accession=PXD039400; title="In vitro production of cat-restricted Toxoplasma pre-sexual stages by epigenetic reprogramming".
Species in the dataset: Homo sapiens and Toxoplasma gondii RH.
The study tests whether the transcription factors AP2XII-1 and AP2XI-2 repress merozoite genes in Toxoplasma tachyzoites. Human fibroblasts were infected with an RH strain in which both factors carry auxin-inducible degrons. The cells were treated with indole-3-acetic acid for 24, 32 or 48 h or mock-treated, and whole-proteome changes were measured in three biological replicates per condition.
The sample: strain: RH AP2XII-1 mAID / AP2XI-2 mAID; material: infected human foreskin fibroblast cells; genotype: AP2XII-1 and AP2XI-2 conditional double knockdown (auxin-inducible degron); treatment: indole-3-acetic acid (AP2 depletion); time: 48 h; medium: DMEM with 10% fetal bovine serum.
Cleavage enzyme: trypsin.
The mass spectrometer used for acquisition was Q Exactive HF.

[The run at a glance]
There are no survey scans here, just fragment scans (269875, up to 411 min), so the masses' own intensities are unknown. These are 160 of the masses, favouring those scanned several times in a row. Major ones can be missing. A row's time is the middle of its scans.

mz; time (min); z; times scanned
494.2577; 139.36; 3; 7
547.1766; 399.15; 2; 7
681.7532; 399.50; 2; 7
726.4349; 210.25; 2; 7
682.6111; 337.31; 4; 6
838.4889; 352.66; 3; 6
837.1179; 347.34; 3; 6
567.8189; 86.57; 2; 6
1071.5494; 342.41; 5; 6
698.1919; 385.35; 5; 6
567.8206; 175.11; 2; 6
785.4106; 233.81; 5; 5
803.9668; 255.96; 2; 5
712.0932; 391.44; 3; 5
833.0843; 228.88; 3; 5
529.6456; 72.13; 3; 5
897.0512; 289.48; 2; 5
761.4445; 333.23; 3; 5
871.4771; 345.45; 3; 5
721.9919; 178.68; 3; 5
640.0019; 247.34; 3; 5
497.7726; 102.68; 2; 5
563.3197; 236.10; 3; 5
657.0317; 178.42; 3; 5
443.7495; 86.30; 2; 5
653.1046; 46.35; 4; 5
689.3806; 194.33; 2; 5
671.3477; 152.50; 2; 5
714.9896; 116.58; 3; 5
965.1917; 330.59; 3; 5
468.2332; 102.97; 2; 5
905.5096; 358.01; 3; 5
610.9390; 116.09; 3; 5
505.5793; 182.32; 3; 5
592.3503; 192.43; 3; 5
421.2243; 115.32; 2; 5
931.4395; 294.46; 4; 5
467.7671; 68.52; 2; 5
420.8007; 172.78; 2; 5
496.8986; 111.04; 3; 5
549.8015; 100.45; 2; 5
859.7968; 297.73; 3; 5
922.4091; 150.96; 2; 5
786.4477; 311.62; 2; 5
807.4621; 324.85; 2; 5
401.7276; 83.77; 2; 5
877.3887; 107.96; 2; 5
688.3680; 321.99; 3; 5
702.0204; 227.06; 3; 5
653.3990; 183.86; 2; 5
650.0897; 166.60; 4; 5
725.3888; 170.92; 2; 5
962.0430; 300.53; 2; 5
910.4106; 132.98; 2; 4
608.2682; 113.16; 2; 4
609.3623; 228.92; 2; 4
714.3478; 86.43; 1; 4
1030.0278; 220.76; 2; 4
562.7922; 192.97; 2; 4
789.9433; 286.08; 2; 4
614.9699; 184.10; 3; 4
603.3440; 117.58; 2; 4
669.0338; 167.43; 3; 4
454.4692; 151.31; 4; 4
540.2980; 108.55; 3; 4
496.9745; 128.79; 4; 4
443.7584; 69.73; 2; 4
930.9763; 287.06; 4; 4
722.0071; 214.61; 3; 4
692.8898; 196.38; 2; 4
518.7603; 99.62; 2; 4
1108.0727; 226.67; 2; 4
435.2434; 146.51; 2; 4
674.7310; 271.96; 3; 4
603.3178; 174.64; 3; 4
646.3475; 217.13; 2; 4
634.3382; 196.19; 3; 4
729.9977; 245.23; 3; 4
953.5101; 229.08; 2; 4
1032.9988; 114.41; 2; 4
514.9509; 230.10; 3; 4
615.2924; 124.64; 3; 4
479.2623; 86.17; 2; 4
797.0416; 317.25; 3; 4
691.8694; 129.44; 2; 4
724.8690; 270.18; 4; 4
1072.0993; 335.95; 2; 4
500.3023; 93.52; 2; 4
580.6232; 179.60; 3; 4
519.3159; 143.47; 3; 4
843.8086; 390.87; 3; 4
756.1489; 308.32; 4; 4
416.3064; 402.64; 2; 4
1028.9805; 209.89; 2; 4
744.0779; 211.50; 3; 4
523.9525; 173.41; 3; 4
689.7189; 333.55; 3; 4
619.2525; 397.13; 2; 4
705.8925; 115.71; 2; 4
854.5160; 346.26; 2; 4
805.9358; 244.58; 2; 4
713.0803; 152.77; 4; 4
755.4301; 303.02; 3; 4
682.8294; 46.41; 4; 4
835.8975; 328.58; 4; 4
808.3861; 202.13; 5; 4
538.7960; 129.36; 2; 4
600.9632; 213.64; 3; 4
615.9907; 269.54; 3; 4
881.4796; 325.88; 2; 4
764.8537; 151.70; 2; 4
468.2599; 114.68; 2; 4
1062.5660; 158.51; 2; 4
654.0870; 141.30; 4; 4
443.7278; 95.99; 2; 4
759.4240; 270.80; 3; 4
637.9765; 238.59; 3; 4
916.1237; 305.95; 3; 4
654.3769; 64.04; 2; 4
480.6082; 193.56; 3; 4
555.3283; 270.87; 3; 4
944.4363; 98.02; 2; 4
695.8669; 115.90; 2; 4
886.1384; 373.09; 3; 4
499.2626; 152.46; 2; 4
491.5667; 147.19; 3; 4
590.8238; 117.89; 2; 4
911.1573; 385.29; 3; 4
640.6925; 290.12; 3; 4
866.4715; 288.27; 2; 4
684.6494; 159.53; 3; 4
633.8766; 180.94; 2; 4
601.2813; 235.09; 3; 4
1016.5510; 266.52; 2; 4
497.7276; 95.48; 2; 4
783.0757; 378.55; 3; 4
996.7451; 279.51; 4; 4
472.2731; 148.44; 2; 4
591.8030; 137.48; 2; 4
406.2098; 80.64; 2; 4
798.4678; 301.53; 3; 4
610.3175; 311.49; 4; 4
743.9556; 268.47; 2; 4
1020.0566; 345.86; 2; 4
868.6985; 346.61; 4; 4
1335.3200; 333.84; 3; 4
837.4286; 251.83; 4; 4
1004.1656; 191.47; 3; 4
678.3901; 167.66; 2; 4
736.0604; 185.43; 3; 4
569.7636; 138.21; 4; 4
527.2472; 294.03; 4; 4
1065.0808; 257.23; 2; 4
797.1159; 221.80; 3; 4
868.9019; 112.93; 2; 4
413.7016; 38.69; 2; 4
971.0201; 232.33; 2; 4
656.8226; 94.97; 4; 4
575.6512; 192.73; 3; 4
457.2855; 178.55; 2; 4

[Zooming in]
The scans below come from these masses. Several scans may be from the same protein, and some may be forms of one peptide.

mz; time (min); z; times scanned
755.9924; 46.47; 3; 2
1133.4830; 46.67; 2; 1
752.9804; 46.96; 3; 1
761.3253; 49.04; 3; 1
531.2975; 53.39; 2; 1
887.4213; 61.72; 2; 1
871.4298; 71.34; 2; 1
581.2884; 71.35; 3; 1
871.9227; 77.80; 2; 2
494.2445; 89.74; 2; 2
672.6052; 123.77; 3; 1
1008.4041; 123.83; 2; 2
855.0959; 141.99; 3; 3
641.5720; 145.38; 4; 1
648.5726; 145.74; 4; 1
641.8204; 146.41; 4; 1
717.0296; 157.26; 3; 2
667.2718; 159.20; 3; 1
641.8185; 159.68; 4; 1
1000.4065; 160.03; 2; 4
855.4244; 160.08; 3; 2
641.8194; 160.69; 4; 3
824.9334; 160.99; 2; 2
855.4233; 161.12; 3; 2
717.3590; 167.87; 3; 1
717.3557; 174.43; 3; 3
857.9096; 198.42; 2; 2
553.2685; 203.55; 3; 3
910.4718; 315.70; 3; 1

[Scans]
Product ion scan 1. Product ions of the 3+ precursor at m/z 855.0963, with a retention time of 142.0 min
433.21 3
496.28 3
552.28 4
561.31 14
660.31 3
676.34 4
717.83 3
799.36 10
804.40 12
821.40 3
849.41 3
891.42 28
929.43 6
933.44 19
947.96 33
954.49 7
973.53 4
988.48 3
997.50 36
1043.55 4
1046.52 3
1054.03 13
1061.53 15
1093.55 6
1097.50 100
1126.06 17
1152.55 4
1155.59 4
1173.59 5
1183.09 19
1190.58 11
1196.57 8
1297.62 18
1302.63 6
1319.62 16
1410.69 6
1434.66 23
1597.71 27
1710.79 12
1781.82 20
Assignment: TPNGSIVIALYDEEKEQDKGNSR - secure, 99%
Fragment ions: 433.21: y(4) | 561.31: y(5) | 676.34: y(6) | 804.40: y(7) | 933.44: y(8) | 1061.53: y(9) | 1190.58: y(10) | 1319.62: y(11) | 660.31: y(11)++ | 1434.66: y(12) | 717.83: y(12)++ | 1597.71: y(13) | 799.36: y(13)++ | 1710.79: y(14) | 1781.82: y(15) | 891.42: y(15)++ | 947.96: y(16)++ | 997.50: y(17)++ | 1054.03: y(18)++ | 1126.06: y(20)++ | 1183.09: y(21)++ | 552.28: b(6)-H2O | 849.41: p-NH3+++

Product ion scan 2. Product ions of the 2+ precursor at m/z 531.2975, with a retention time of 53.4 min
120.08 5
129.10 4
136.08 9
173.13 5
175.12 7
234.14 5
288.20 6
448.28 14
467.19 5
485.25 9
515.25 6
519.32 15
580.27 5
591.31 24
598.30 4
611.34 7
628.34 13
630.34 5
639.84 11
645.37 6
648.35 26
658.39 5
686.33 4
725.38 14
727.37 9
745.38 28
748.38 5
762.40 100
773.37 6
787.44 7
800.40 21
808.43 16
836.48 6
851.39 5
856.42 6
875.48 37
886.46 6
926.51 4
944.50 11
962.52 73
Assignment: VSINEASTIK - secure, 99%
Fragment ions: 448.28: y(4) | 519.32: y(5) | 648.35: y(6) | 762.40: y(7) | 875.48: y(8) | 962.52: y(9) | 129.10: y(1)-H2O | 630.34: y(6)-H2O | 745.38: y(7)-NH3 | 944.50: y(9)-H2O

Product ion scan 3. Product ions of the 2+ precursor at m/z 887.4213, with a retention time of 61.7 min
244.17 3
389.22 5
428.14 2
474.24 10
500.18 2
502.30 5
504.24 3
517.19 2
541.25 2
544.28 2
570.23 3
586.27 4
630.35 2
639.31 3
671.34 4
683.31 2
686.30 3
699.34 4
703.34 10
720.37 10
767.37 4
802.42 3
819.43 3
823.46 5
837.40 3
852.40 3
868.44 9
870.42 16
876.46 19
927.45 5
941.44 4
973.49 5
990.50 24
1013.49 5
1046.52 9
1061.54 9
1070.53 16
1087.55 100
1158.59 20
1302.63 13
Assignment: AAVDDGSAPNGVW(+31.99)IGGQK - probable, 90%
Fragment ions: 389.22: y(4) | 502.30: y(5) | 720.37: y(6) | 819.43: y(7) | 876.46: y(8) | 990.50: y(9) | 1087.55: y(10) | 544.28: y(10)++ | 1158.59: y(11) | 1302.63: y(13) | 703.34: y(6)-NH3 | 802.42: y(7)-NH3 | 973.49: y(9)-NH3 | 1070.53: y(10)-NH3 | 586.27: internal PNGVW(+31.99)

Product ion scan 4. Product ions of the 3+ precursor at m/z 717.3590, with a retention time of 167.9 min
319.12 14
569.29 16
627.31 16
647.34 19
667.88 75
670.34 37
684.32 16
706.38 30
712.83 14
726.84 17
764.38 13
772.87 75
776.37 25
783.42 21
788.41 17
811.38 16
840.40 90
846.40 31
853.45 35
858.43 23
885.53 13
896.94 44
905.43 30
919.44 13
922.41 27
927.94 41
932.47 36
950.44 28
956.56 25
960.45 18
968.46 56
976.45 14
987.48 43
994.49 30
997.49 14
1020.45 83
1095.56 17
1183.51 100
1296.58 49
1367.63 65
Assignment: TPN(+0.98)GSIVIALYDEEKEQDK - favoured, 80%
Fragment ions: 647.34: y(5) | 776.37: y(6) | 905.43: y(7) | 1020.45: y(8) | 1183.51: y(9) | 1296.58: y(10) | 1367.63: y(11) | 684.32: y(11)++ | 670.34: b(7) | 783.42: b(8) | 569.29: internal PN(+0.98)GSIV

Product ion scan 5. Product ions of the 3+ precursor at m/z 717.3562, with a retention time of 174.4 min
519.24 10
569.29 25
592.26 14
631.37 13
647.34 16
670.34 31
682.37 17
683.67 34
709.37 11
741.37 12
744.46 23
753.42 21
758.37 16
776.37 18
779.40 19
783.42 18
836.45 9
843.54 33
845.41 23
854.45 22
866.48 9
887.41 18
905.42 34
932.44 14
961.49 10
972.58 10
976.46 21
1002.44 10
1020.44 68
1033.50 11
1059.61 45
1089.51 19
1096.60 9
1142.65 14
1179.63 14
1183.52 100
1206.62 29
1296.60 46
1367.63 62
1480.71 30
Assignment: TPN(+0.98)GSIVIALYDEEKEQDK - probable, 85%
Fragment ions: 519.24: y(4) | 647.34: y(5) | 776.37: y(6) | 905.42: y(7) | 1020.44: y(8) | 1183.52: y(9) | 592.26: y(9)++ | 1296.60: y(10) | 1367.63: y(11) | 1480.71: y(12) | 683.67: y(18)+++ | 670.34: b(7) | 783.42: b(8) | 854.45: b(9) | 758.37: y(6)-H2O | 887.41: y(7)-H2O | 1002.44: y(8)-H2O | 836.45: b(9)-H2O | 569.29: internal PN(+0.98)GSIV

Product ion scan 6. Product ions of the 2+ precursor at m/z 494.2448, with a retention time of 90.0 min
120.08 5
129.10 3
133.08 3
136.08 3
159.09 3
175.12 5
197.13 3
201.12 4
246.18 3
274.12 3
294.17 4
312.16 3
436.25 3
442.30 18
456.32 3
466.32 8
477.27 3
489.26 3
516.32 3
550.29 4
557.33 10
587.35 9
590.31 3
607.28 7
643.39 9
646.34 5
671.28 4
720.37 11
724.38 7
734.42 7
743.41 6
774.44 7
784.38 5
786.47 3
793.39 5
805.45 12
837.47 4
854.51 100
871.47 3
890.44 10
Assignment: (+42.01)-SDWDPVVK - probable, 90%
Fragment ions: 246.18: y(2) | 442.30: y(4) | 557.33: y(5) | 743.41: y(6) | 129.10: y(1)-H2O | 159.09: immonium W

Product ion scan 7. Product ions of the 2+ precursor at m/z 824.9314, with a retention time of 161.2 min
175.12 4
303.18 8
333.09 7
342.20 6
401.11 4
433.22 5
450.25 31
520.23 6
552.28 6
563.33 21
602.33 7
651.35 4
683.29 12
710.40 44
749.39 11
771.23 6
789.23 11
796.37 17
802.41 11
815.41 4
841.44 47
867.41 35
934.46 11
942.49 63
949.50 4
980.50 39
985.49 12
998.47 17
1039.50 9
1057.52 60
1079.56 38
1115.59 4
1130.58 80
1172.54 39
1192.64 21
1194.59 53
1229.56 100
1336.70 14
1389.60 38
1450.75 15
Compared with scan 1, the neutral mass is about 914.42 Da lighter. Shifted by that mass: scan 1's y(12) to 520.23 (y(4) here), y(13) to 683.29 (y(5) here), y(14) to 796.37 (y(6) here), y(15) to 867.41 (y(7) here).
Assignment: TPNGSIVIALYDEEK - secure, 99%
Fragment ions: 520.23: y(4) | 683.29: y(5) | 796.37: y(6) | 867.41: y(7) | 980.50: y(8) | 1079.56: y(9) | 1192.64: y(10) | 1336.70: y(12) | 1450.75: y(13) | 552.28: b(6)-H2O | 651.35: b(7)-H2O
Apparently also in the isolation window: EEC(+57.02)GDDTMFIFGAR/2 at m/z 824.34, with 175.12: y(1) | 303.18: y(3) | 450.25: y(4) | 563.33: y(5) | 710.40: y(6) | 841.44: y(7) | 942.49: y(8) | 1057.52: y(9) | 1172.54: y(10) | 1229.56: y(11) | 1389.60: y(12)

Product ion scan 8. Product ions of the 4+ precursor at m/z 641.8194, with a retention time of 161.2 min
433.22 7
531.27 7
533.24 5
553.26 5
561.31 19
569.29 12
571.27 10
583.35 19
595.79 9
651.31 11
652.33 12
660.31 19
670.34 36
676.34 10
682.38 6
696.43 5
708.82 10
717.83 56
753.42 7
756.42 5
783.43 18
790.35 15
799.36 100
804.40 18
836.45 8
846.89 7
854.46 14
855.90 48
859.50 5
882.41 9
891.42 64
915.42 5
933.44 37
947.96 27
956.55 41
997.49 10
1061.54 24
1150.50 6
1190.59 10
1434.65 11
Against scan 1, this peptide measures about 0.98 Da heavier. The peaks in common include that scan's y(9), y(11)++, y(12), y(12)++, y(13)++, y(15)++, y(16)++ and y(17)++.
Assignment: TPN(+0.98)GSIVIALYDEEKEQDKGNSR - probable, 90%
Fragment ions: 433.22: y(4) | 561.31: y(5) | 676.34: y(6) | 804.40: y(7) | 933.44: y(8) | 1061.54: y(9) | 531.27: y(9)++ | 595.79: y(10)++ | 660.31: y(11)++ | 1434.65: y(12) | 717.83: y(12)++ | 799.36: y(13)++ | 533.24: y(13)+++ | 855.90: y(14)++ | 891.42: y(15)++ | 947.96: y(16)++ | 997.49: y(17)++ | 571.27: b(6) | 670.34: b(7) | 783.43: b(8) | 854.46: b(9) | 915.42: y(8)-H2O | 651.31: y(11)-H2O++ | 708.82: y(12)-H2O++ | 790.35: y(13)-H2O++ | 846.89: y(14)-H2O++ | 882.41: y(15)-H2O++ | 553.26: b(6)-H2O | 652.33: b(7)-H2O | 836.45: b(9)-H2O | 569.29: internal PN(+0.98)GSIV

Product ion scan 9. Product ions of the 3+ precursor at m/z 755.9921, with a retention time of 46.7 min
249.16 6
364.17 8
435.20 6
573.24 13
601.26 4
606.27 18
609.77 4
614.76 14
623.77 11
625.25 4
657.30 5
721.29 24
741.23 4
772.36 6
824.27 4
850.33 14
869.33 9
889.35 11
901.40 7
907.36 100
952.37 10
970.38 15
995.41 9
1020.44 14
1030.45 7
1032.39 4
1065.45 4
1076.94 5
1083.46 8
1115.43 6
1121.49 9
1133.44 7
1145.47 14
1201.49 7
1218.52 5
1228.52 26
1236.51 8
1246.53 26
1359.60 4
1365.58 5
Assignment: LYKDDHEEDTIGEDGNAC(+57.02)GK - secure, 99%
Fragment ions: 364.17: y(3) | 435.20: y(4) | 606.27: y(6) | 721.29: y(7) | 850.33: y(8) | 907.36: y(9) | 1020.44: y(10) | 1121.49: y(11) | 1236.51: y(12) | 995.41: y(18)++ | 1076.94: y(19)++ | 772.36: b(6) | 901.40: b(7) | 1030.45: b(8) | 1145.47: b(9) | 573.24: b(9)++ | 1246.53: b(10) | 623.77: b(10)++ | 1359.60: b(11) | 889.35: y(9)-H2O | 1218.52: y(12)-H2O | 1228.52: b(10)-H2O | 614.76: b(10)-H2O++ | 249.16: a(2)

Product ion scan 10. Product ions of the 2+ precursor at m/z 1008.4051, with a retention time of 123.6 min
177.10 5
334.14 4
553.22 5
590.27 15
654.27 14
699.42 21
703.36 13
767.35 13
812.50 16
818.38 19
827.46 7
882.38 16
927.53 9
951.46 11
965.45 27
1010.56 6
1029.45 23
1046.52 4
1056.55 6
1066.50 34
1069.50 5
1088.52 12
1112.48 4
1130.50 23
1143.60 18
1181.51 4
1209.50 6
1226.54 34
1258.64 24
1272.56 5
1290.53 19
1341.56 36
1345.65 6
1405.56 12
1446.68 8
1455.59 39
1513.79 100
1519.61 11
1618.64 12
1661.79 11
Assignment: GFEYNDC(+57.02)TFDITM(+15.99)C(+57.02)AR - secure, 99%
Fragment ions: 553.22: y(4) | 654.27: y(5) | 767.35: y(6) | 882.38: y(7) | 1029.45: y(8) | 1130.50: y(9) | 1290.53: y(10) | 1405.56: y(11) | 1519.61: y(12) | 334.14: b(3) | 590.27: y(5)-CH4SO | 703.36: y(6)-CH4SO | 818.38: y(7)-CH4SO | 965.45: y(8)-CH4SO | 1066.50: y(9)-CH4SO | 1112.48: y(9)-H2O | 1226.54: y(10)-CH4SO | 1341.56: y(11)-CH4SO | 177.10: a(2)

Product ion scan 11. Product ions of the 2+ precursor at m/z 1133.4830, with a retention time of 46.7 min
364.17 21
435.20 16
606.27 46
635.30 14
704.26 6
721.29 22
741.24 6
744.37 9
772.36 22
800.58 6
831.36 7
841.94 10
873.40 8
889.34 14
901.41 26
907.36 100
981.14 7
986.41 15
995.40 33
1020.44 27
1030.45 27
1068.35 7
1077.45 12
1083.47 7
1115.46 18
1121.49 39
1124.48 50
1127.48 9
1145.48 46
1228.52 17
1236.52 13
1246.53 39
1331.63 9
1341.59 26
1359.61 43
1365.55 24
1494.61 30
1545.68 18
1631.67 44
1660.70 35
Same neutral mass as scan 9, in a different charge state and at about the same time. The peaks in common include scan 9's y(4), y(6), y(7), y(9), y(10), y(11), y(12) and y(18)++.
Assignment: LYKDDHEEDTIGEDGNAC(+57.02)GK - secure, 99%
Fragment ions: 364.17: y(3) | 435.20: y(4) | 606.27: y(6) | 721.29: y(7) | 907.36: y(9) | 1020.44: y(10) | 1121.49: y(11) | 1236.52: y(12) | 1365.55: y(13) | 1494.61: y(14) | 1631.67: y(15) | 995.40: y(18)++ | 635.30: b(5) | 772.36: b(6) | 901.41: b(7) | 1030.45: b(8) | 1145.48: b(9) | 1246.53: b(10) | 1359.61: b(11) | 1545.68: b(13) | 1660.70: b(14) | 704.26: y(7)-NH3 | 889.34: y(9)-H2O | 986.41: y(18)-H2O++ | 1127.48: b(9)-H2O | 1228.52: b(10)-H2O | 1341.59: b(11)-H2O | 744.37: a(6) | 1124.48: p-H2O++

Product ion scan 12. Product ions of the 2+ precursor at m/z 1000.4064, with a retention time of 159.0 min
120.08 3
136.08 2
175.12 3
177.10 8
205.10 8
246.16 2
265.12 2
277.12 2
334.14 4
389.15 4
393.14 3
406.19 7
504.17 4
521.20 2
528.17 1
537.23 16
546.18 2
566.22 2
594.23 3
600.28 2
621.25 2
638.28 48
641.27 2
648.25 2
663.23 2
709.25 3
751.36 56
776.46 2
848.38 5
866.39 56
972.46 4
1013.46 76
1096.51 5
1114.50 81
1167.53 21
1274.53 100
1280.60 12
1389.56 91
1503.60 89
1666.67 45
Against scan 10, the neutral mass is about 16.00 Da lighter. Recurring here: scan 10's b(3). Shifted by that mass: scan 10's y(4) to 537.23, y(5) to 638.28, y(6) to 751.36, y(7) to 866.39, y(8) to 1013.46.
Assignment: GFEYNDC(+57.02)TFDITMC(+57.02)AR - secure, 99%
Fragment ions: 175.12: y(1) | 246.16: y(2) | 406.19: y(3) | 537.23: y(4) | 638.28: y(5) | 751.36: y(6) | 866.39: y(7) | 1013.46: y(8) | 1114.50: y(9) | 1274.53: y(10) | 1389.56: y(11) | 1503.60: y(12) | 1666.67: y(13) | 205.10: b(2) | 334.14: b(3) | 621.25: y(5)-NH3 | 848.38: y(7)-H2O | 709.25: b(6)-NH3 | 177.10: a(2) | 277.12: internal FE | 393.14: internal YND | 120.08: immonium F | 136.08: immonium Y

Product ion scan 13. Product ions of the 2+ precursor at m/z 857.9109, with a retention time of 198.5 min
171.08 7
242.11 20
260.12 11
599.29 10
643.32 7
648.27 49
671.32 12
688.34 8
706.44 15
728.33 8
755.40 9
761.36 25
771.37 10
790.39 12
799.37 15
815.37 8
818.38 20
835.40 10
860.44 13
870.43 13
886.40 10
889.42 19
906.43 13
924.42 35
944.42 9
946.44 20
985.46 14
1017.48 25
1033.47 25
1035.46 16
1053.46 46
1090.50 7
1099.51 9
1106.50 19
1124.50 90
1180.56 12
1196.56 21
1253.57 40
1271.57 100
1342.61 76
Assignment: TSALAFAEYLH(+57.02)QSGY - favoured, 70%
Fragment ions: 648.27: y(5) | 761.36: y(6) | 924.42: y(7) | 1053.46: y(8) | 1124.50: y(9) | 1271.57: y(10) | 1342.61: y(11) | 260.12: b(3) | 1035.46: y(8)-H2O | 1106.50: y(9)-H2O | 1253.57: y(10)-H2O | 171.08: b(2)-H2O | 242.11: b(3)-H2O | 599.29: internal YLH(+57.02)Q

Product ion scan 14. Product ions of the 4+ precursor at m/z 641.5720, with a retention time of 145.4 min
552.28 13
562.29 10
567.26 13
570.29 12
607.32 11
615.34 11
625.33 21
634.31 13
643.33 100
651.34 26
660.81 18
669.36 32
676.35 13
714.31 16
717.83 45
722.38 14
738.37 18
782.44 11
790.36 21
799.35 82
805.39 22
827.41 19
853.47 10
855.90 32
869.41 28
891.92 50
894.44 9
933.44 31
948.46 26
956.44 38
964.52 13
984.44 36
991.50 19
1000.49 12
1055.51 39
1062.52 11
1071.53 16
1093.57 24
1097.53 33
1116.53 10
Same neutral mass as scan 1, in a different charge state, but 3 min later. Shared peaks include that scan's y(8), y(12)++ and y(13)++.
Assignment: TPNGSIVIALYDEEKEQDKGNSR - probable, 90%
Fragment ions: 933.44: y(8) | 717.83: y(12)++ | 799.35: y(13)++ | 855.90: y(14)++ | 570.29: b(6) | 669.36: b(7) | 782.44: b(8) | 853.47: b(9) | 552.28: b(6)-H2O | 651.34: b(7)-H2O

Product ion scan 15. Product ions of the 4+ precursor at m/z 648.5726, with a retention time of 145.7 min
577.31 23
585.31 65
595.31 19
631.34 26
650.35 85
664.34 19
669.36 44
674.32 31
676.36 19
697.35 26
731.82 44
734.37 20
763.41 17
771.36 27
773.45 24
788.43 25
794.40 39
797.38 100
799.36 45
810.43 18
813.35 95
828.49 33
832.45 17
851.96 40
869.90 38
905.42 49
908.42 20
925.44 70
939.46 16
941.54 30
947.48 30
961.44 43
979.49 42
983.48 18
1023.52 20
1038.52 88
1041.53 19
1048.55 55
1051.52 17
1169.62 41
Assignment: TPNGSIVIALYDEEKEQDKGNS(+27.99)R - outside chance, 30%
Fragment ions: 961.44: y(8) | 674.32: y(11)++ | 731.82: y(12)++ | 813.35: y(13)++ | 869.90: y(14)++ | 905.42: y(15)++ | 669.36: b(7)

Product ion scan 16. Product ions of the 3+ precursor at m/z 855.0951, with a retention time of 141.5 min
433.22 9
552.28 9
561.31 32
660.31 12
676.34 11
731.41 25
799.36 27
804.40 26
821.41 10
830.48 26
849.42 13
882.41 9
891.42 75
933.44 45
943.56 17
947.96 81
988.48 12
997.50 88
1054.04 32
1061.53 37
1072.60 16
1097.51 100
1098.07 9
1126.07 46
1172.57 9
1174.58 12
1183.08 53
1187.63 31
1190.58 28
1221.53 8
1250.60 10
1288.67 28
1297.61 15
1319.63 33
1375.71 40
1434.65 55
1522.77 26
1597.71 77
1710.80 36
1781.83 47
The same precursor as scan 1. Shared peaks include that scan's y(14), y(15), y(15)++, y(16)++, y(17)++, y(18)++, y(20)++ and y(21)++.
Assignment: TPNGSIVIALYDEEKEQDKGNSR - secure, 99%
Fragment ions: 433.22: y(4) | 561.31: y(5) | 676.34: y(6) | 804.40: y(7) | 933.44: y(8) | 1061.53: y(9) | 1190.58: y(10) | 1319.63: y(11) | 660.31: y(11)++ | 1434.65: y(12) | 1597.71: y(13) | 799.36: y(13)++ | 1710.80: y(14) | 1781.83: y(15) | 891.42: y(15)++ | 947.96: y(16)++ | 997.50: y(17)++ | 1054.04: y(18)++ | 1126.07: y(20)++ | 1183.08: y(21)++ | 821.41: y(22)+++ | 1172.57: y(10)-H2O | 882.41: y(15)-H2O++ | 988.48: y(17)-H2O++ | 1174.58: y(21)-NH3++ | 552.28: b(6)-H2O | 849.42: p-NH3+++
Apparently also in the isolation window: GQFSTDELVAEVEKR/2 at m/z 854.43, with 731.41: y(6) | 830.48: y(7) | 943.56: y(8) | 1072.60: y(9) | 1187.63: y(10) | 1288.67: y(11) | 1375.71: y(12) | 1522.77: y(13)

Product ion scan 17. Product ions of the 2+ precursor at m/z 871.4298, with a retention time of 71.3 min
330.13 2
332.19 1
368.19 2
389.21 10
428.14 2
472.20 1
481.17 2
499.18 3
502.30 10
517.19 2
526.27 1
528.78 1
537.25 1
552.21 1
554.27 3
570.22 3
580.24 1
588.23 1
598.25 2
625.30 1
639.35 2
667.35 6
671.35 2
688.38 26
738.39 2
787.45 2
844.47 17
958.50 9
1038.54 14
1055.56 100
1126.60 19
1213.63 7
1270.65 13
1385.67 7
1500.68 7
Compared with scan 3, the neutral mass is about 31.98 Da lighter. Shared peaks include scan 3's y(4) and y(5). Shifted by that mass: scan 3's y(6) to 688.38, y(7) to 787.45, y(8) to 844.47, y(9) to 958.50, y(10) to 1055.56.
Assignment: AAVDDGSAPNGVWIGGQK - secure, 99%
Fragment ions: 332.19: y(3) | 389.21: y(4) | 502.30: y(5) | 688.38: y(6) | 787.45: y(7) | 844.47: y(8) | 958.50: y(9) | 1055.56: y(10) | 1126.60: y(11) | 1213.63: y(12) | 1270.65: y(13) | 1385.67: y(14) | 472.20: b(5) | 671.35: y(6)-NH3 | 1038.54: y(10)-NH3 | 598.25: b(7)-H2O | 330.13: internal VDD | 368.19: internal PNGV | 554.27: internal PNGVW | 667.35: internal PNGVWI

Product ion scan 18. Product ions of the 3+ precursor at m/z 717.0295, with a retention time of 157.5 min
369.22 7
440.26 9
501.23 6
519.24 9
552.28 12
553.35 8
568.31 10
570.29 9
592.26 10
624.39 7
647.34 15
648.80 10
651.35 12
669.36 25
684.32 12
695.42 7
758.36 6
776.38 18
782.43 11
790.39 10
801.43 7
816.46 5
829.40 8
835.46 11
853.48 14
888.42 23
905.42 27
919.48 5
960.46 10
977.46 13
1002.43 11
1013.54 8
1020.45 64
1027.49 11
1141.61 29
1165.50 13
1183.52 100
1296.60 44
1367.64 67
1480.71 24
Relative to scan 5, the neutral mass is about 0.98 Da lighter. Recurring here: scan 5's y(6), y(7), y(8), y(9), y(9)++, y(10), y(11) and y(12). Shifted by that mass: scan 5's b(7) to 669.36, b(8) to 782.43, b(9) to 853.48.
Assignment: TPNGSIVIALYDEEKEQDK - secure, 99%
Fragment ions: 519.24: y(4) | 647.34: y(5) | 776.38: y(6) | 905.42: y(7) | 1020.45: y(8) | 1183.52: y(9) | 592.26: y(9)++ | 1296.60: y(10) | 648.80: y(10)++ | 1367.64: y(11) | 684.32: y(11)++ | 1480.71: y(12) | 790.39: y(13)++ | 570.29: b(6) | 669.36: b(7) | 782.43: b(8) | 853.48: b(9) | 501.23: y(4)-H2O | 758.36: y(6)-H2O | 1002.43: y(8)-H2O | 1165.50: y(9)-H2O | 552.28: b(6)-H2O | 651.35: b(7)-H2O | 835.46: b(9)-H2O | 568.31: internal PNGSIV

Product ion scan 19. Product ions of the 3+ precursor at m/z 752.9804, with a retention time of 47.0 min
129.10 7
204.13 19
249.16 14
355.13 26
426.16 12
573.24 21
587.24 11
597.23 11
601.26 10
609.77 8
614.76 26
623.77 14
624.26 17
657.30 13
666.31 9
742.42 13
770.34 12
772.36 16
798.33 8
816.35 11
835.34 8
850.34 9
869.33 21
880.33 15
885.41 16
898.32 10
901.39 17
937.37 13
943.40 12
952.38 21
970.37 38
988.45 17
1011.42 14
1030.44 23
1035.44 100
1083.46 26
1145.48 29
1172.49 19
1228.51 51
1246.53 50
Compared with scan 11, the neutral mass is about 9.03 Da lighter. Recurring here: scan 11's b(6), b(7), b(8), b(9) and b(10). Moved by the same mass: scan 11's y(3) to 355.13, y(4) to 426.16, y(6) to 597.23, y(9) to 898.32, y(10) to 1011.42.
Assignment: LYKDDHEEDTIGEDGNAC(+47.98)GK - probable, 90%
Fragment ions: 204.13: y(2) | 355.13: y(3) | 426.16: y(4) | 597.23: y(6) | 898.32: y(9) | 1011.42: y(10) | 869.33: y(16)++ | 772.36: b(6) | 901.39: b(7) | 1030.44: b(8) | 1145.48: b(9) | 573.24: b(9)++ | 1246.53: b(10) | 623.77: b(10)++ | 129.10: y(1)-H2O | 1228.51: b(10)-H2O | 614.76: b(10)-H2O++ | 943.40: b(17)-NH3++ | 249.16: a(2) | 624.26: b(10)++ M+1

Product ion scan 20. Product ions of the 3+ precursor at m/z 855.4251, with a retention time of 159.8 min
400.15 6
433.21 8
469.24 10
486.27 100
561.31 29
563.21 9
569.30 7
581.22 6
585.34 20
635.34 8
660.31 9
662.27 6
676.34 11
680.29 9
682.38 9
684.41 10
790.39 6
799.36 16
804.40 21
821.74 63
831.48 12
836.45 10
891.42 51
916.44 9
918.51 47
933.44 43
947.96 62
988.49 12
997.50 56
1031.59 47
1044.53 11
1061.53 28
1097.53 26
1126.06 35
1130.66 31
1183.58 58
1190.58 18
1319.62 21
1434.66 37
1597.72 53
The same neutral mass as scan 8, at another charge. The peaks in common include scan 8's y(8), y(9), y(11)++, y(12), y(13)++, y(15)++, y(16)++ and y(17)++.
Assignment: TPN(+0.98)GSIVIALYDEEKEQDKGNSR - secure, 98%
Fragment ions: 433.21: y(4) | 561.31: y(5) | 676.34: y(6) | 804.40: y(7) | 933.44: y(8) | 1061.53: y(9) | 1190.58: y(10) | 1319.62: y(11) | 660.31: y(11)++ | 1434.66: y(12) | 1597.72: y(13) | 799.36: y(13)++ | 891.42: y(15)++ | 947.96: y(16)++ | 997.50: y(17)++ | 1126.06: y(20)++ | 1183.58: y(21)++ | 821.74: y(22)+++ | 988.49: y(17)-H2O++ | 836.45: b(9)-H2O

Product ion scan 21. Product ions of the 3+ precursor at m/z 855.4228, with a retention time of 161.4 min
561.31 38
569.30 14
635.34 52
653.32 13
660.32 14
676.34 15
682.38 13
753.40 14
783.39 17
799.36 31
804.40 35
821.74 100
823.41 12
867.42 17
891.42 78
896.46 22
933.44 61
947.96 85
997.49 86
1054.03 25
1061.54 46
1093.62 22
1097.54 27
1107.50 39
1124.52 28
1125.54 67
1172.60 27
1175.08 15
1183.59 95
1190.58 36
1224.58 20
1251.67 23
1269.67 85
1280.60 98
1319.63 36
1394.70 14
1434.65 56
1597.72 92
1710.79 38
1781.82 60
Same neutral mass as scan 8, in a different charge state and at about the same time. Recurring here: scan 8's y(8), y(9), y(11)++, y(12), y(13)++, y(15)++, y(16)++ and y(17)++.
Assignment: TPN(+0.98)GSIVIALYDEEKEQDKGNSR - probable, 95%
Fragment ions: 561.31: y(5) | 676.34: y(6) | 804.40: y(7) | 933.44: y(8) | 1061.54: y(9) | 1190.58: y(10) | 1319.63: y(11) | 660.32: y(11)++ | 1434.65: y(12) | 1597.72: y(13) | 799.36: y(13)++ | 1710.79: y(14) | 1781.82: y(15) | 891.42: y(15)++ | 947.96: y(16)++ | 997.49: y(17)++ | 1054.03: y(18)++ | 1097.54: y(19)++ | 1183.59: y(21)++ | 821.74: y(22)+++ | 1175.08: y(21)-NH3++ | 653.32: b(7)-NH3 | 569.30: internal PN(+0.98)GSIV

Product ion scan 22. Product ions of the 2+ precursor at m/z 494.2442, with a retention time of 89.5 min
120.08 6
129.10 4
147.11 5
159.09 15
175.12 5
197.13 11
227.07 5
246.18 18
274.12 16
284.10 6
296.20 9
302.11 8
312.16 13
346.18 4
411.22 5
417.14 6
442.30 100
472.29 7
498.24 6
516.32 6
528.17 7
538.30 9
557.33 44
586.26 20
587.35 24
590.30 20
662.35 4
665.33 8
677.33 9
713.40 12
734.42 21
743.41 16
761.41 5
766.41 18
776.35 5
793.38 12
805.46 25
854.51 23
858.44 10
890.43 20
Same precursor as scan 6. Shared peaks include scan 6's y(2), y(4), y(5) and y(6).
Assignment: (+42.01)-SDWDPVVK - secure, 99%
Fragment ions: 147.11: y(1) | 246.18: y(2) | 442.30: y(4) | 557.33: y(5) | 743.41: y(6) | 858.44: y(7) | 129.10: y(1)-H2O | 227.07: b(2)-H2O | 528.17: b(4)-H2O | 296.20: internal PVV | 312.16: internal DPV | 411.22: internal DPVV | 417.14: internal DWD | 498.24: internal WDPV | 159.09: immonium W

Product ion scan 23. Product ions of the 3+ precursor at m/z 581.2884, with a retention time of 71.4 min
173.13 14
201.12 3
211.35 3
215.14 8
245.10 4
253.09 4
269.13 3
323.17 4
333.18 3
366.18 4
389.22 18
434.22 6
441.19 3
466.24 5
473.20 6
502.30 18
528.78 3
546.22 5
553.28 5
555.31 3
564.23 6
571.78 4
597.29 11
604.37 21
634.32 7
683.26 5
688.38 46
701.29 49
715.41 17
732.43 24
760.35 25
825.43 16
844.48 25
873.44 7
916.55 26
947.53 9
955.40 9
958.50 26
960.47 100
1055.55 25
The same neutral mass as scan 17, at another charge and at about the same time. Recurring here: that scan's y(4), y(5), y(6), y(8), y(9) and y(10).
Assignment: AAVDDGSAPNGVWIGGQK - probable, 90%
Fragment ions: 389.22: y(4) | 502.30: y(5) | 688.38: y(6) | 844.48: y(8) | 958.50: y(9) | 1055.55: y(10) | 955.40: b(11) | 269.13: internal PNG
Apparently also in the isolation window: SISLYYTGEK/2 at m/z 580.80, with 201.12: b(2) | 333.18: y(3) | 434.22: y(4) | 597.29: y(5) | 760.35: y(6) | 873.44: y(7) | 960.47: y(8)

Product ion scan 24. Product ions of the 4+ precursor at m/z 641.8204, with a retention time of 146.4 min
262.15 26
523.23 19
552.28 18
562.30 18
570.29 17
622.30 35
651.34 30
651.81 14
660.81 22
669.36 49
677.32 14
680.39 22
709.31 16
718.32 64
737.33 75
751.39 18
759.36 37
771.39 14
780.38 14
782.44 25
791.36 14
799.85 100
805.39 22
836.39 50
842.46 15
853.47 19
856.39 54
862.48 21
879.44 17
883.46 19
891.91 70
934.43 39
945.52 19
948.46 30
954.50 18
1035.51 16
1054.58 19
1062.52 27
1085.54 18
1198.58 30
Compared with scan 1, the neutral mass is about 0.99 Da heavier. Shifted by that mass: that scan's y(5) to 562.30, y(6) to 677.32, y(7) to 805.39, y(8) to 934.43, y(9) to 1062.52.
Assignment: TPNGSIVIALYDEEKEQDKGN(+0.98)SR - probable, 95%
Fragment ions: 262.15: y(2) | 562.30: y(5) | 677.32: y(6) | 805.39: y(7) | 934.43: y(8) | 1062.52: y(9) | 660.81: y(11)++ | 718.32: y(12)++ | 799.85: y(13)++ | 856.39: y(14)++ | 891.91: y(15)++ | 948.46: y(16)++ | 570.29: b(6) | 669.36: b(7) | 782.44: b(8) | 709.31: y(12)-H2O++ | 552.28: b(6)-H2O | 651.34: b(7)-H2O | 1085.54: b(20)-H2O++

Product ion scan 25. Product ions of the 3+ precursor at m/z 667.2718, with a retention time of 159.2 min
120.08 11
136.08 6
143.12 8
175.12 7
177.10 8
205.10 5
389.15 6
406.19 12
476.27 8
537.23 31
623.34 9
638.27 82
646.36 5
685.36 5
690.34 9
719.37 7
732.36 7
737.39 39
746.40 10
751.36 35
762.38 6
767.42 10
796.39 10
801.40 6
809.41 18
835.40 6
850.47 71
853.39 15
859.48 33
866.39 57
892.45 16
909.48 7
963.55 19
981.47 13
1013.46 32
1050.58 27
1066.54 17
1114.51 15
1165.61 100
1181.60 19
Same neutral mass as scan 12, in a different charge state and at about the same time. Recurring here: scan 12's y(1), y(3), y(4), y(5), y(6), y(7), y(8) and y(9).
Assignment: GFEYNDC(+57.02)TFDITMC(+57.02)AR - secure, 99%
Fragment ions: 175.12: y(1) | 406.19: y(3) | 537.23: y(4) | 638.27: y(5) | 751.36: y(6) | 866.39: y(7) | 1013.46: y(8) | 1114.51: y(9) | 205.10: b(2) | 177.10: a(2) | 120.08: immonium F | 136.08: immonium Y

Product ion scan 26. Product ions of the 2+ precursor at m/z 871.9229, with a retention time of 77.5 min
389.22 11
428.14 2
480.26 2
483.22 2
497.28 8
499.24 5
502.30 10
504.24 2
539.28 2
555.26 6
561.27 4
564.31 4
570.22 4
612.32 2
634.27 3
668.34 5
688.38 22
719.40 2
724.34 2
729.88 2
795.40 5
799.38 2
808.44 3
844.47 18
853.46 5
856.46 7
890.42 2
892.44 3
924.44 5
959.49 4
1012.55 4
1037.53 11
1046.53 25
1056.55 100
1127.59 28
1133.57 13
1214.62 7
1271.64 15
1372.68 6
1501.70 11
Against scan 17, the neutral mass is about 0.99 Da heavier. The peaks in common include that scan's y(4), y(5), y(6) and y(8). Shifted by that mass: scan 17's y(9) to 959.49, y(10) to 1056.55, y(11) to 1127.59, y(12) to 1214.62, y(13) to 1271.64.
Assignment: AAVDDGSAPN(+0.98)GVWIGGQK - secure, 99%
Fragment ions: 389.22: y(4) | 502.30: y(5) | 688.38: y(6) | 844.47: y(8) | 959.49: y(9) | 480.26: y(9)++ | 1056.55: y(10) | 1127.59: y(11) | 1214.62: y(12) | 1271.64: y(13) | 1501.70: y(15) | 555.26: internal PN(+0.98)GVW | 668.34: internal PN(+0.98)GVWI

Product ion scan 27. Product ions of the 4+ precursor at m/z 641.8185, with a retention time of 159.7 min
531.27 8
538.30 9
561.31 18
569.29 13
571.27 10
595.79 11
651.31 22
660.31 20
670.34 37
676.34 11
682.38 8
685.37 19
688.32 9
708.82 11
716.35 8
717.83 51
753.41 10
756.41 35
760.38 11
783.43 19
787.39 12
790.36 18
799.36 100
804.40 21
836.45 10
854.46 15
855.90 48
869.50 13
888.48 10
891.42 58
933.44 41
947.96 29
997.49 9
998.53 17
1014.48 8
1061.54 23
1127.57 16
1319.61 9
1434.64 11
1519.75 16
Same neutral mass as scan 21, at another charge, but 2 min earlier. Shared peaks include that scan's y(9), y(11), y(11)++, y(12), y(13)++, y(15)++, y(16)++ and y(17)++.
Assignment: TPN(+0.98)GSIVIALYDEEKEQDKGNSR - probable, 90%
Fragment ions: 561.31: y(5) | 676.34: y(6) | 804.40: y(7) | 933.44: y(8) | 1061.54: y(9) | 531.27: y(9)++ | 595.79: y(10)++ | 1319.61: y(11) | 660.31: y(11)++ | 1434.64: y(12) | 717.83: y(12)++ | 799.36: y(13)++ | 855.90: y(14)++ | 891.42: y(15)++ | 947.96: y(16)++ | 997.49: y(17)++ | 571.27: b(6) | 670.34: b(7) | 783.43: b(8) | 854.46: b(9) | 651.31: y(11)-H2O++ | 708.82: y(12)-H2O++ | 790.36: y(13)-H2O++ | 836.45: b(9)-H2O | 569.29: internal PN(+0.98)GSIV

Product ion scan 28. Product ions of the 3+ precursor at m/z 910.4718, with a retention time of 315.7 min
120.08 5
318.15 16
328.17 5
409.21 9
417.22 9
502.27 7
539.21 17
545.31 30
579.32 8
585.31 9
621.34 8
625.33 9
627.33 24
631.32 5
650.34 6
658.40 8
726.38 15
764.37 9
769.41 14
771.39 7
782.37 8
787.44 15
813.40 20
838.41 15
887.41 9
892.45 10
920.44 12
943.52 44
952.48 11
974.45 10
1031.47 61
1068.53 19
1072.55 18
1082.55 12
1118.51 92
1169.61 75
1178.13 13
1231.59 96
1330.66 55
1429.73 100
Assignment: GLM(+15.99)VITGSESPIVVVLSGSMEPAFHR - probable, 90%
Fragment ions: 627.33: y(5) | 887.41: y(7) | 974.45: y(8) | 1031.47: y(9) | 1118.51: y(10) | 1231.59: y(11) | 1330.66: y(12) | 1429.73: y(13) | 318.15: b(3) | 417.22: b(4) | 120.08: immonium F

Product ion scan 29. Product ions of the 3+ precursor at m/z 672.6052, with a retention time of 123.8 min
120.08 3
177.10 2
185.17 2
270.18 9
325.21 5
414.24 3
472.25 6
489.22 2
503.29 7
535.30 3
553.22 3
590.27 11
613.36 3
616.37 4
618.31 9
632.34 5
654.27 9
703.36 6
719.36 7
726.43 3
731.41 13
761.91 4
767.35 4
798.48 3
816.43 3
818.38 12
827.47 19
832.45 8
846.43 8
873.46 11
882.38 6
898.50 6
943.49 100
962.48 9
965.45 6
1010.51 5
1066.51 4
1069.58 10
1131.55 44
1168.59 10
Same neutral mass as scan 10, in a different charge state and at about the same time. Shared peaks include scan 10's y(4), y(5), y(6) and y(7).
Assignment: GFEYNDC(+57.02)TFDITM(+15.99)C(+57.02)AR - probable, 90%
Fragment ions: 553.22: y(4) | 654.27: y(5) | 767.35: y(6) | 882.38: y(7) | 489.22: y(4)-CH4SO | 590.27: y(5)-CH4SO | 703.36: y(6)-CH4SO | 818.38: y(7)-CH4SO | 965.45: y(8)-CH4SO | 1066.51: y(9)-CH4SO | 177.10: a(2) | 120.08: immonium F
Apparently also in the isolation window: VLGMPDVETAVGR/2 at m/z 672.35, with 270.18: b(3) | 632.34: y(6) | 731.41: y(7) | 846.43: y(8) | 943.49: y(9) | 1131.55: y(11)

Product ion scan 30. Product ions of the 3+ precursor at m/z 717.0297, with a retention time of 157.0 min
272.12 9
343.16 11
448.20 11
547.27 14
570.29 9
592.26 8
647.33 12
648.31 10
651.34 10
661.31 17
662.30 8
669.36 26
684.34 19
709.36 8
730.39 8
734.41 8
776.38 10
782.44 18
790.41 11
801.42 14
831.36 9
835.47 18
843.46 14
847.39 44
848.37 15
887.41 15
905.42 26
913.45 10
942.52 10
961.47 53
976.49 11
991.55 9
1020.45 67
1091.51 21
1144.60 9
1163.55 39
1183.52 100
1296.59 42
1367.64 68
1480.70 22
The same precursor as scan 18. Shared peaks include scan 18's y(7), y(8), y(9), y(9)++, y(10), y(11), y(12) and y(13)++.
Assignment: TPNGSIVIALYDEEKEQDK - secure, 99%
Fragment ions: 647.33: y(5) | 776.38: y(6) | 905.42: y(7) | 1020.45: y(8) | 1183.52: y(9) | 592.26: y(9)++ | 1296.59: y(10) | 1367.64: y(11) | 1480.70: y(12) | 790.41: y(13)++ | 570.29: b(6) | 669.36: b(7) | 782.44: b(8) | 887.41: y(7)-H2O | 651.34: b(7)-H2O | 835.47: b(9)-H2O

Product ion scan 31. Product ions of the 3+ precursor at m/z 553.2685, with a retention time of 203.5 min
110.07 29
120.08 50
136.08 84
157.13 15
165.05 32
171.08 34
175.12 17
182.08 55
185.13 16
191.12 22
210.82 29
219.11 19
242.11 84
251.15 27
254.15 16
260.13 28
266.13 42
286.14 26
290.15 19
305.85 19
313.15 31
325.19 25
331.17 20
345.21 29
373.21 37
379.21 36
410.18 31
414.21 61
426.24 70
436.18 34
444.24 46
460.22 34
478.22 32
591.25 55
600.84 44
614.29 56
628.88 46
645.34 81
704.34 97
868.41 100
Assignment: TSALAFAEYLHQSGY - probable, 90%
Fragment ions: 182.08: y(1) | 591.25: y(5) | 704.34: y(6) | 260.13: b(3) | 373.21: b(4) | 444.24: b(5) | 436.18: y(4)-H2O | 171.08: b(2)-H2O | 242.11: b(3)-H2O | 426.24: b(5)-H2O | 345.21: a(4) | 157.13: internal AL-CO | 185.13: internal AL | 191.12: internal AF-CO | 219.11: internal AF | 251.15: internal LH | 266.13: internal HQ | 290.15: internal AFA | 379.21: internal LHQ | 410.18: internal HQSG | 414.21: internal YLH | 110.07: immonium H | 120.08: immonium F | 136.08: immonium Y

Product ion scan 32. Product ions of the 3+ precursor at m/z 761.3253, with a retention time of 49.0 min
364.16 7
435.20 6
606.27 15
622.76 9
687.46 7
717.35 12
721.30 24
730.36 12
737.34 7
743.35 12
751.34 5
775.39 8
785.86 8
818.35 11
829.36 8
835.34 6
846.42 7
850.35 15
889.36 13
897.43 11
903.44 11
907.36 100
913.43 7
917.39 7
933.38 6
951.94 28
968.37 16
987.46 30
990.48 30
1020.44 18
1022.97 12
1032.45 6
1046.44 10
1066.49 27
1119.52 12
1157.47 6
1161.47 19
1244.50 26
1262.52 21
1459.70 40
Assignment: LYKDDH(+15.99)EEDTIGEDGNAC(+57.02)GK - uncertain, 40%
Fragment ions: 364.16: y(3) | 435.20: y(4) | 606.27: y(6) | 721.30: y(7) | 907.36: y(9) | 1020.44: y(10) | 917.39: b(7) | 1046.44: b(8) | 1161.47: b(9) | 1262.52: b(10) | 889.36: y(9)-H2O | 1244.50: b(10)-H2O | 622.76: b(10)-H2O++

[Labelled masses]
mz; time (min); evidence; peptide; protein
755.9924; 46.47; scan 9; LYKDDHEEDTIGEDGNAC(+57.02)GK; Profilin (A0A125YS71)
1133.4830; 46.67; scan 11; LYKDDHEEDTIGEDGNAC(+57.02)GK; Profilin (A0A125YS71)
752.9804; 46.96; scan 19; LYKDDHEEDTIGEDGNAC(+47.98)GK; Profilin (A0A125YS71)
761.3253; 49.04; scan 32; LYKDDH(+15.99)EEDTIGEDGNAC(+57.02)GK (only a guess); Profilin (A0A125YS71), if the peptide is right
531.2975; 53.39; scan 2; VSINEASTIK; Profilin (A0A125YS71)
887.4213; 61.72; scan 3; AAVDDGSAPNGVW(+31.99)IGGQK; Profilin (A0A125YS71)
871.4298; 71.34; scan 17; AAVDDGSAPNGVWIGGQK; Profilin (A0A125YS71)
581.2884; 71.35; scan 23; AAVDDGSAPNGVWIGGQK; Profilin (A0A125YS71)
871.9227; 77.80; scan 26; AAVDDGSAPN(+0.98)GVWIGGQK; Profilin (A0A125YS71)
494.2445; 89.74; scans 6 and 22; (+42.01)-SDWDPVVK; Profilin (A0A125YS71)
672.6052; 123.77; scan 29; GFEYNDC(+57.02)TFDITM(+15.99)C(+57.02)AR; Profilin (A0A125YS71)
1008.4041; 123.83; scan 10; GFEYNDC(+57.02)TFDITM(+15.99)C(+57.02)AR; Profilin (A0A125YS71)
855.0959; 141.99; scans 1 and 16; TPNGSIVIALYDEEKEQDKGNSR; Profilin (A0A125YS71)
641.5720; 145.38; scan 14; TPNGSIVIALYDEEKEQDKGNSR; Profilin (A0A125YS71)
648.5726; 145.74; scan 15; TPNGSIVIALYDEEKEQDKGNS(+27.99)R (only a guess); Profilin (A0A125YS71), if the peptide is right
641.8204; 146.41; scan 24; TPNGSIVIALYDEEKEQDKGN(+0.98)SR; Profilin (A0A125YS71)
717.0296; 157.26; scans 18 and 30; TPNGSIVIALYDEEKEQDK; Profilin (A0A125YS71)
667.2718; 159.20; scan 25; GFEYNDC(+57.02)TFDITMC(+57.02)AR; Profilin (A0A125YS71)
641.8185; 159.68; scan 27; TPN(+0.98)GSIVIALYDEEKEQDKGNSR; Profilin (A0A125YS71)
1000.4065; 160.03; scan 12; GFEYNDC(+57.02)TFDITMC(+57.02)AR; Profilin (A0A125YS71)
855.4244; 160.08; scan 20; TPN(+0.98)GSIVIALYDEEKEQDKGNSR; Profilin (A0A125YS71)
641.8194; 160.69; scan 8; TPN(+0.98)GSIVIALYDEEKEQDKGNSR; Profilin (A0A125YS71)
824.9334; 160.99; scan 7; TPNGSIVIALYDEEK; Profilin (A0A125YS71)
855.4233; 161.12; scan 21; TPN(+0.98)GSIVIALYDEEKEQDKGNSR; Profilin (A0A125YS71)
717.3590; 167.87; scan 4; TPN(+0.98)GSIVIALYDEEKEQDK (uncertain); Profilin (A0A125YS71), if the peptide is right
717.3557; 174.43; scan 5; TPN(+0.98)GSIVIALYDEEKEQDK; Profilin (A0A125YS71)
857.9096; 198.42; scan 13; TSALAFAEYLH(+57.02)QSGY (uncertain); Profilin (A0A125YS71), if the peptide is right
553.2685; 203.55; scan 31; TSALAFAEYLHQSGY; Profilin (A0A125YS71)
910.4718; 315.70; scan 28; GLM(+15.99)VITGSESPIVVVLSGSMEPAFHR; SEC11A

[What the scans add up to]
- Scans 1, 2, 3, 5, 6, 7, 8, 9, 10, 11, 12, 14, 16, 17, 18, 19, 20, 21, 22, 23, 24, 25, 26, 27, 29, 30 and 31: 9 peptides of Profilin (TGVEG_293690, A0A125YS71, Toxoplasma gondii). These scans cover residues 2-9, 47-94, 103-118 and 128-165 of its 165 residues. Scans 4, 13, 15 and 32 may belong here too.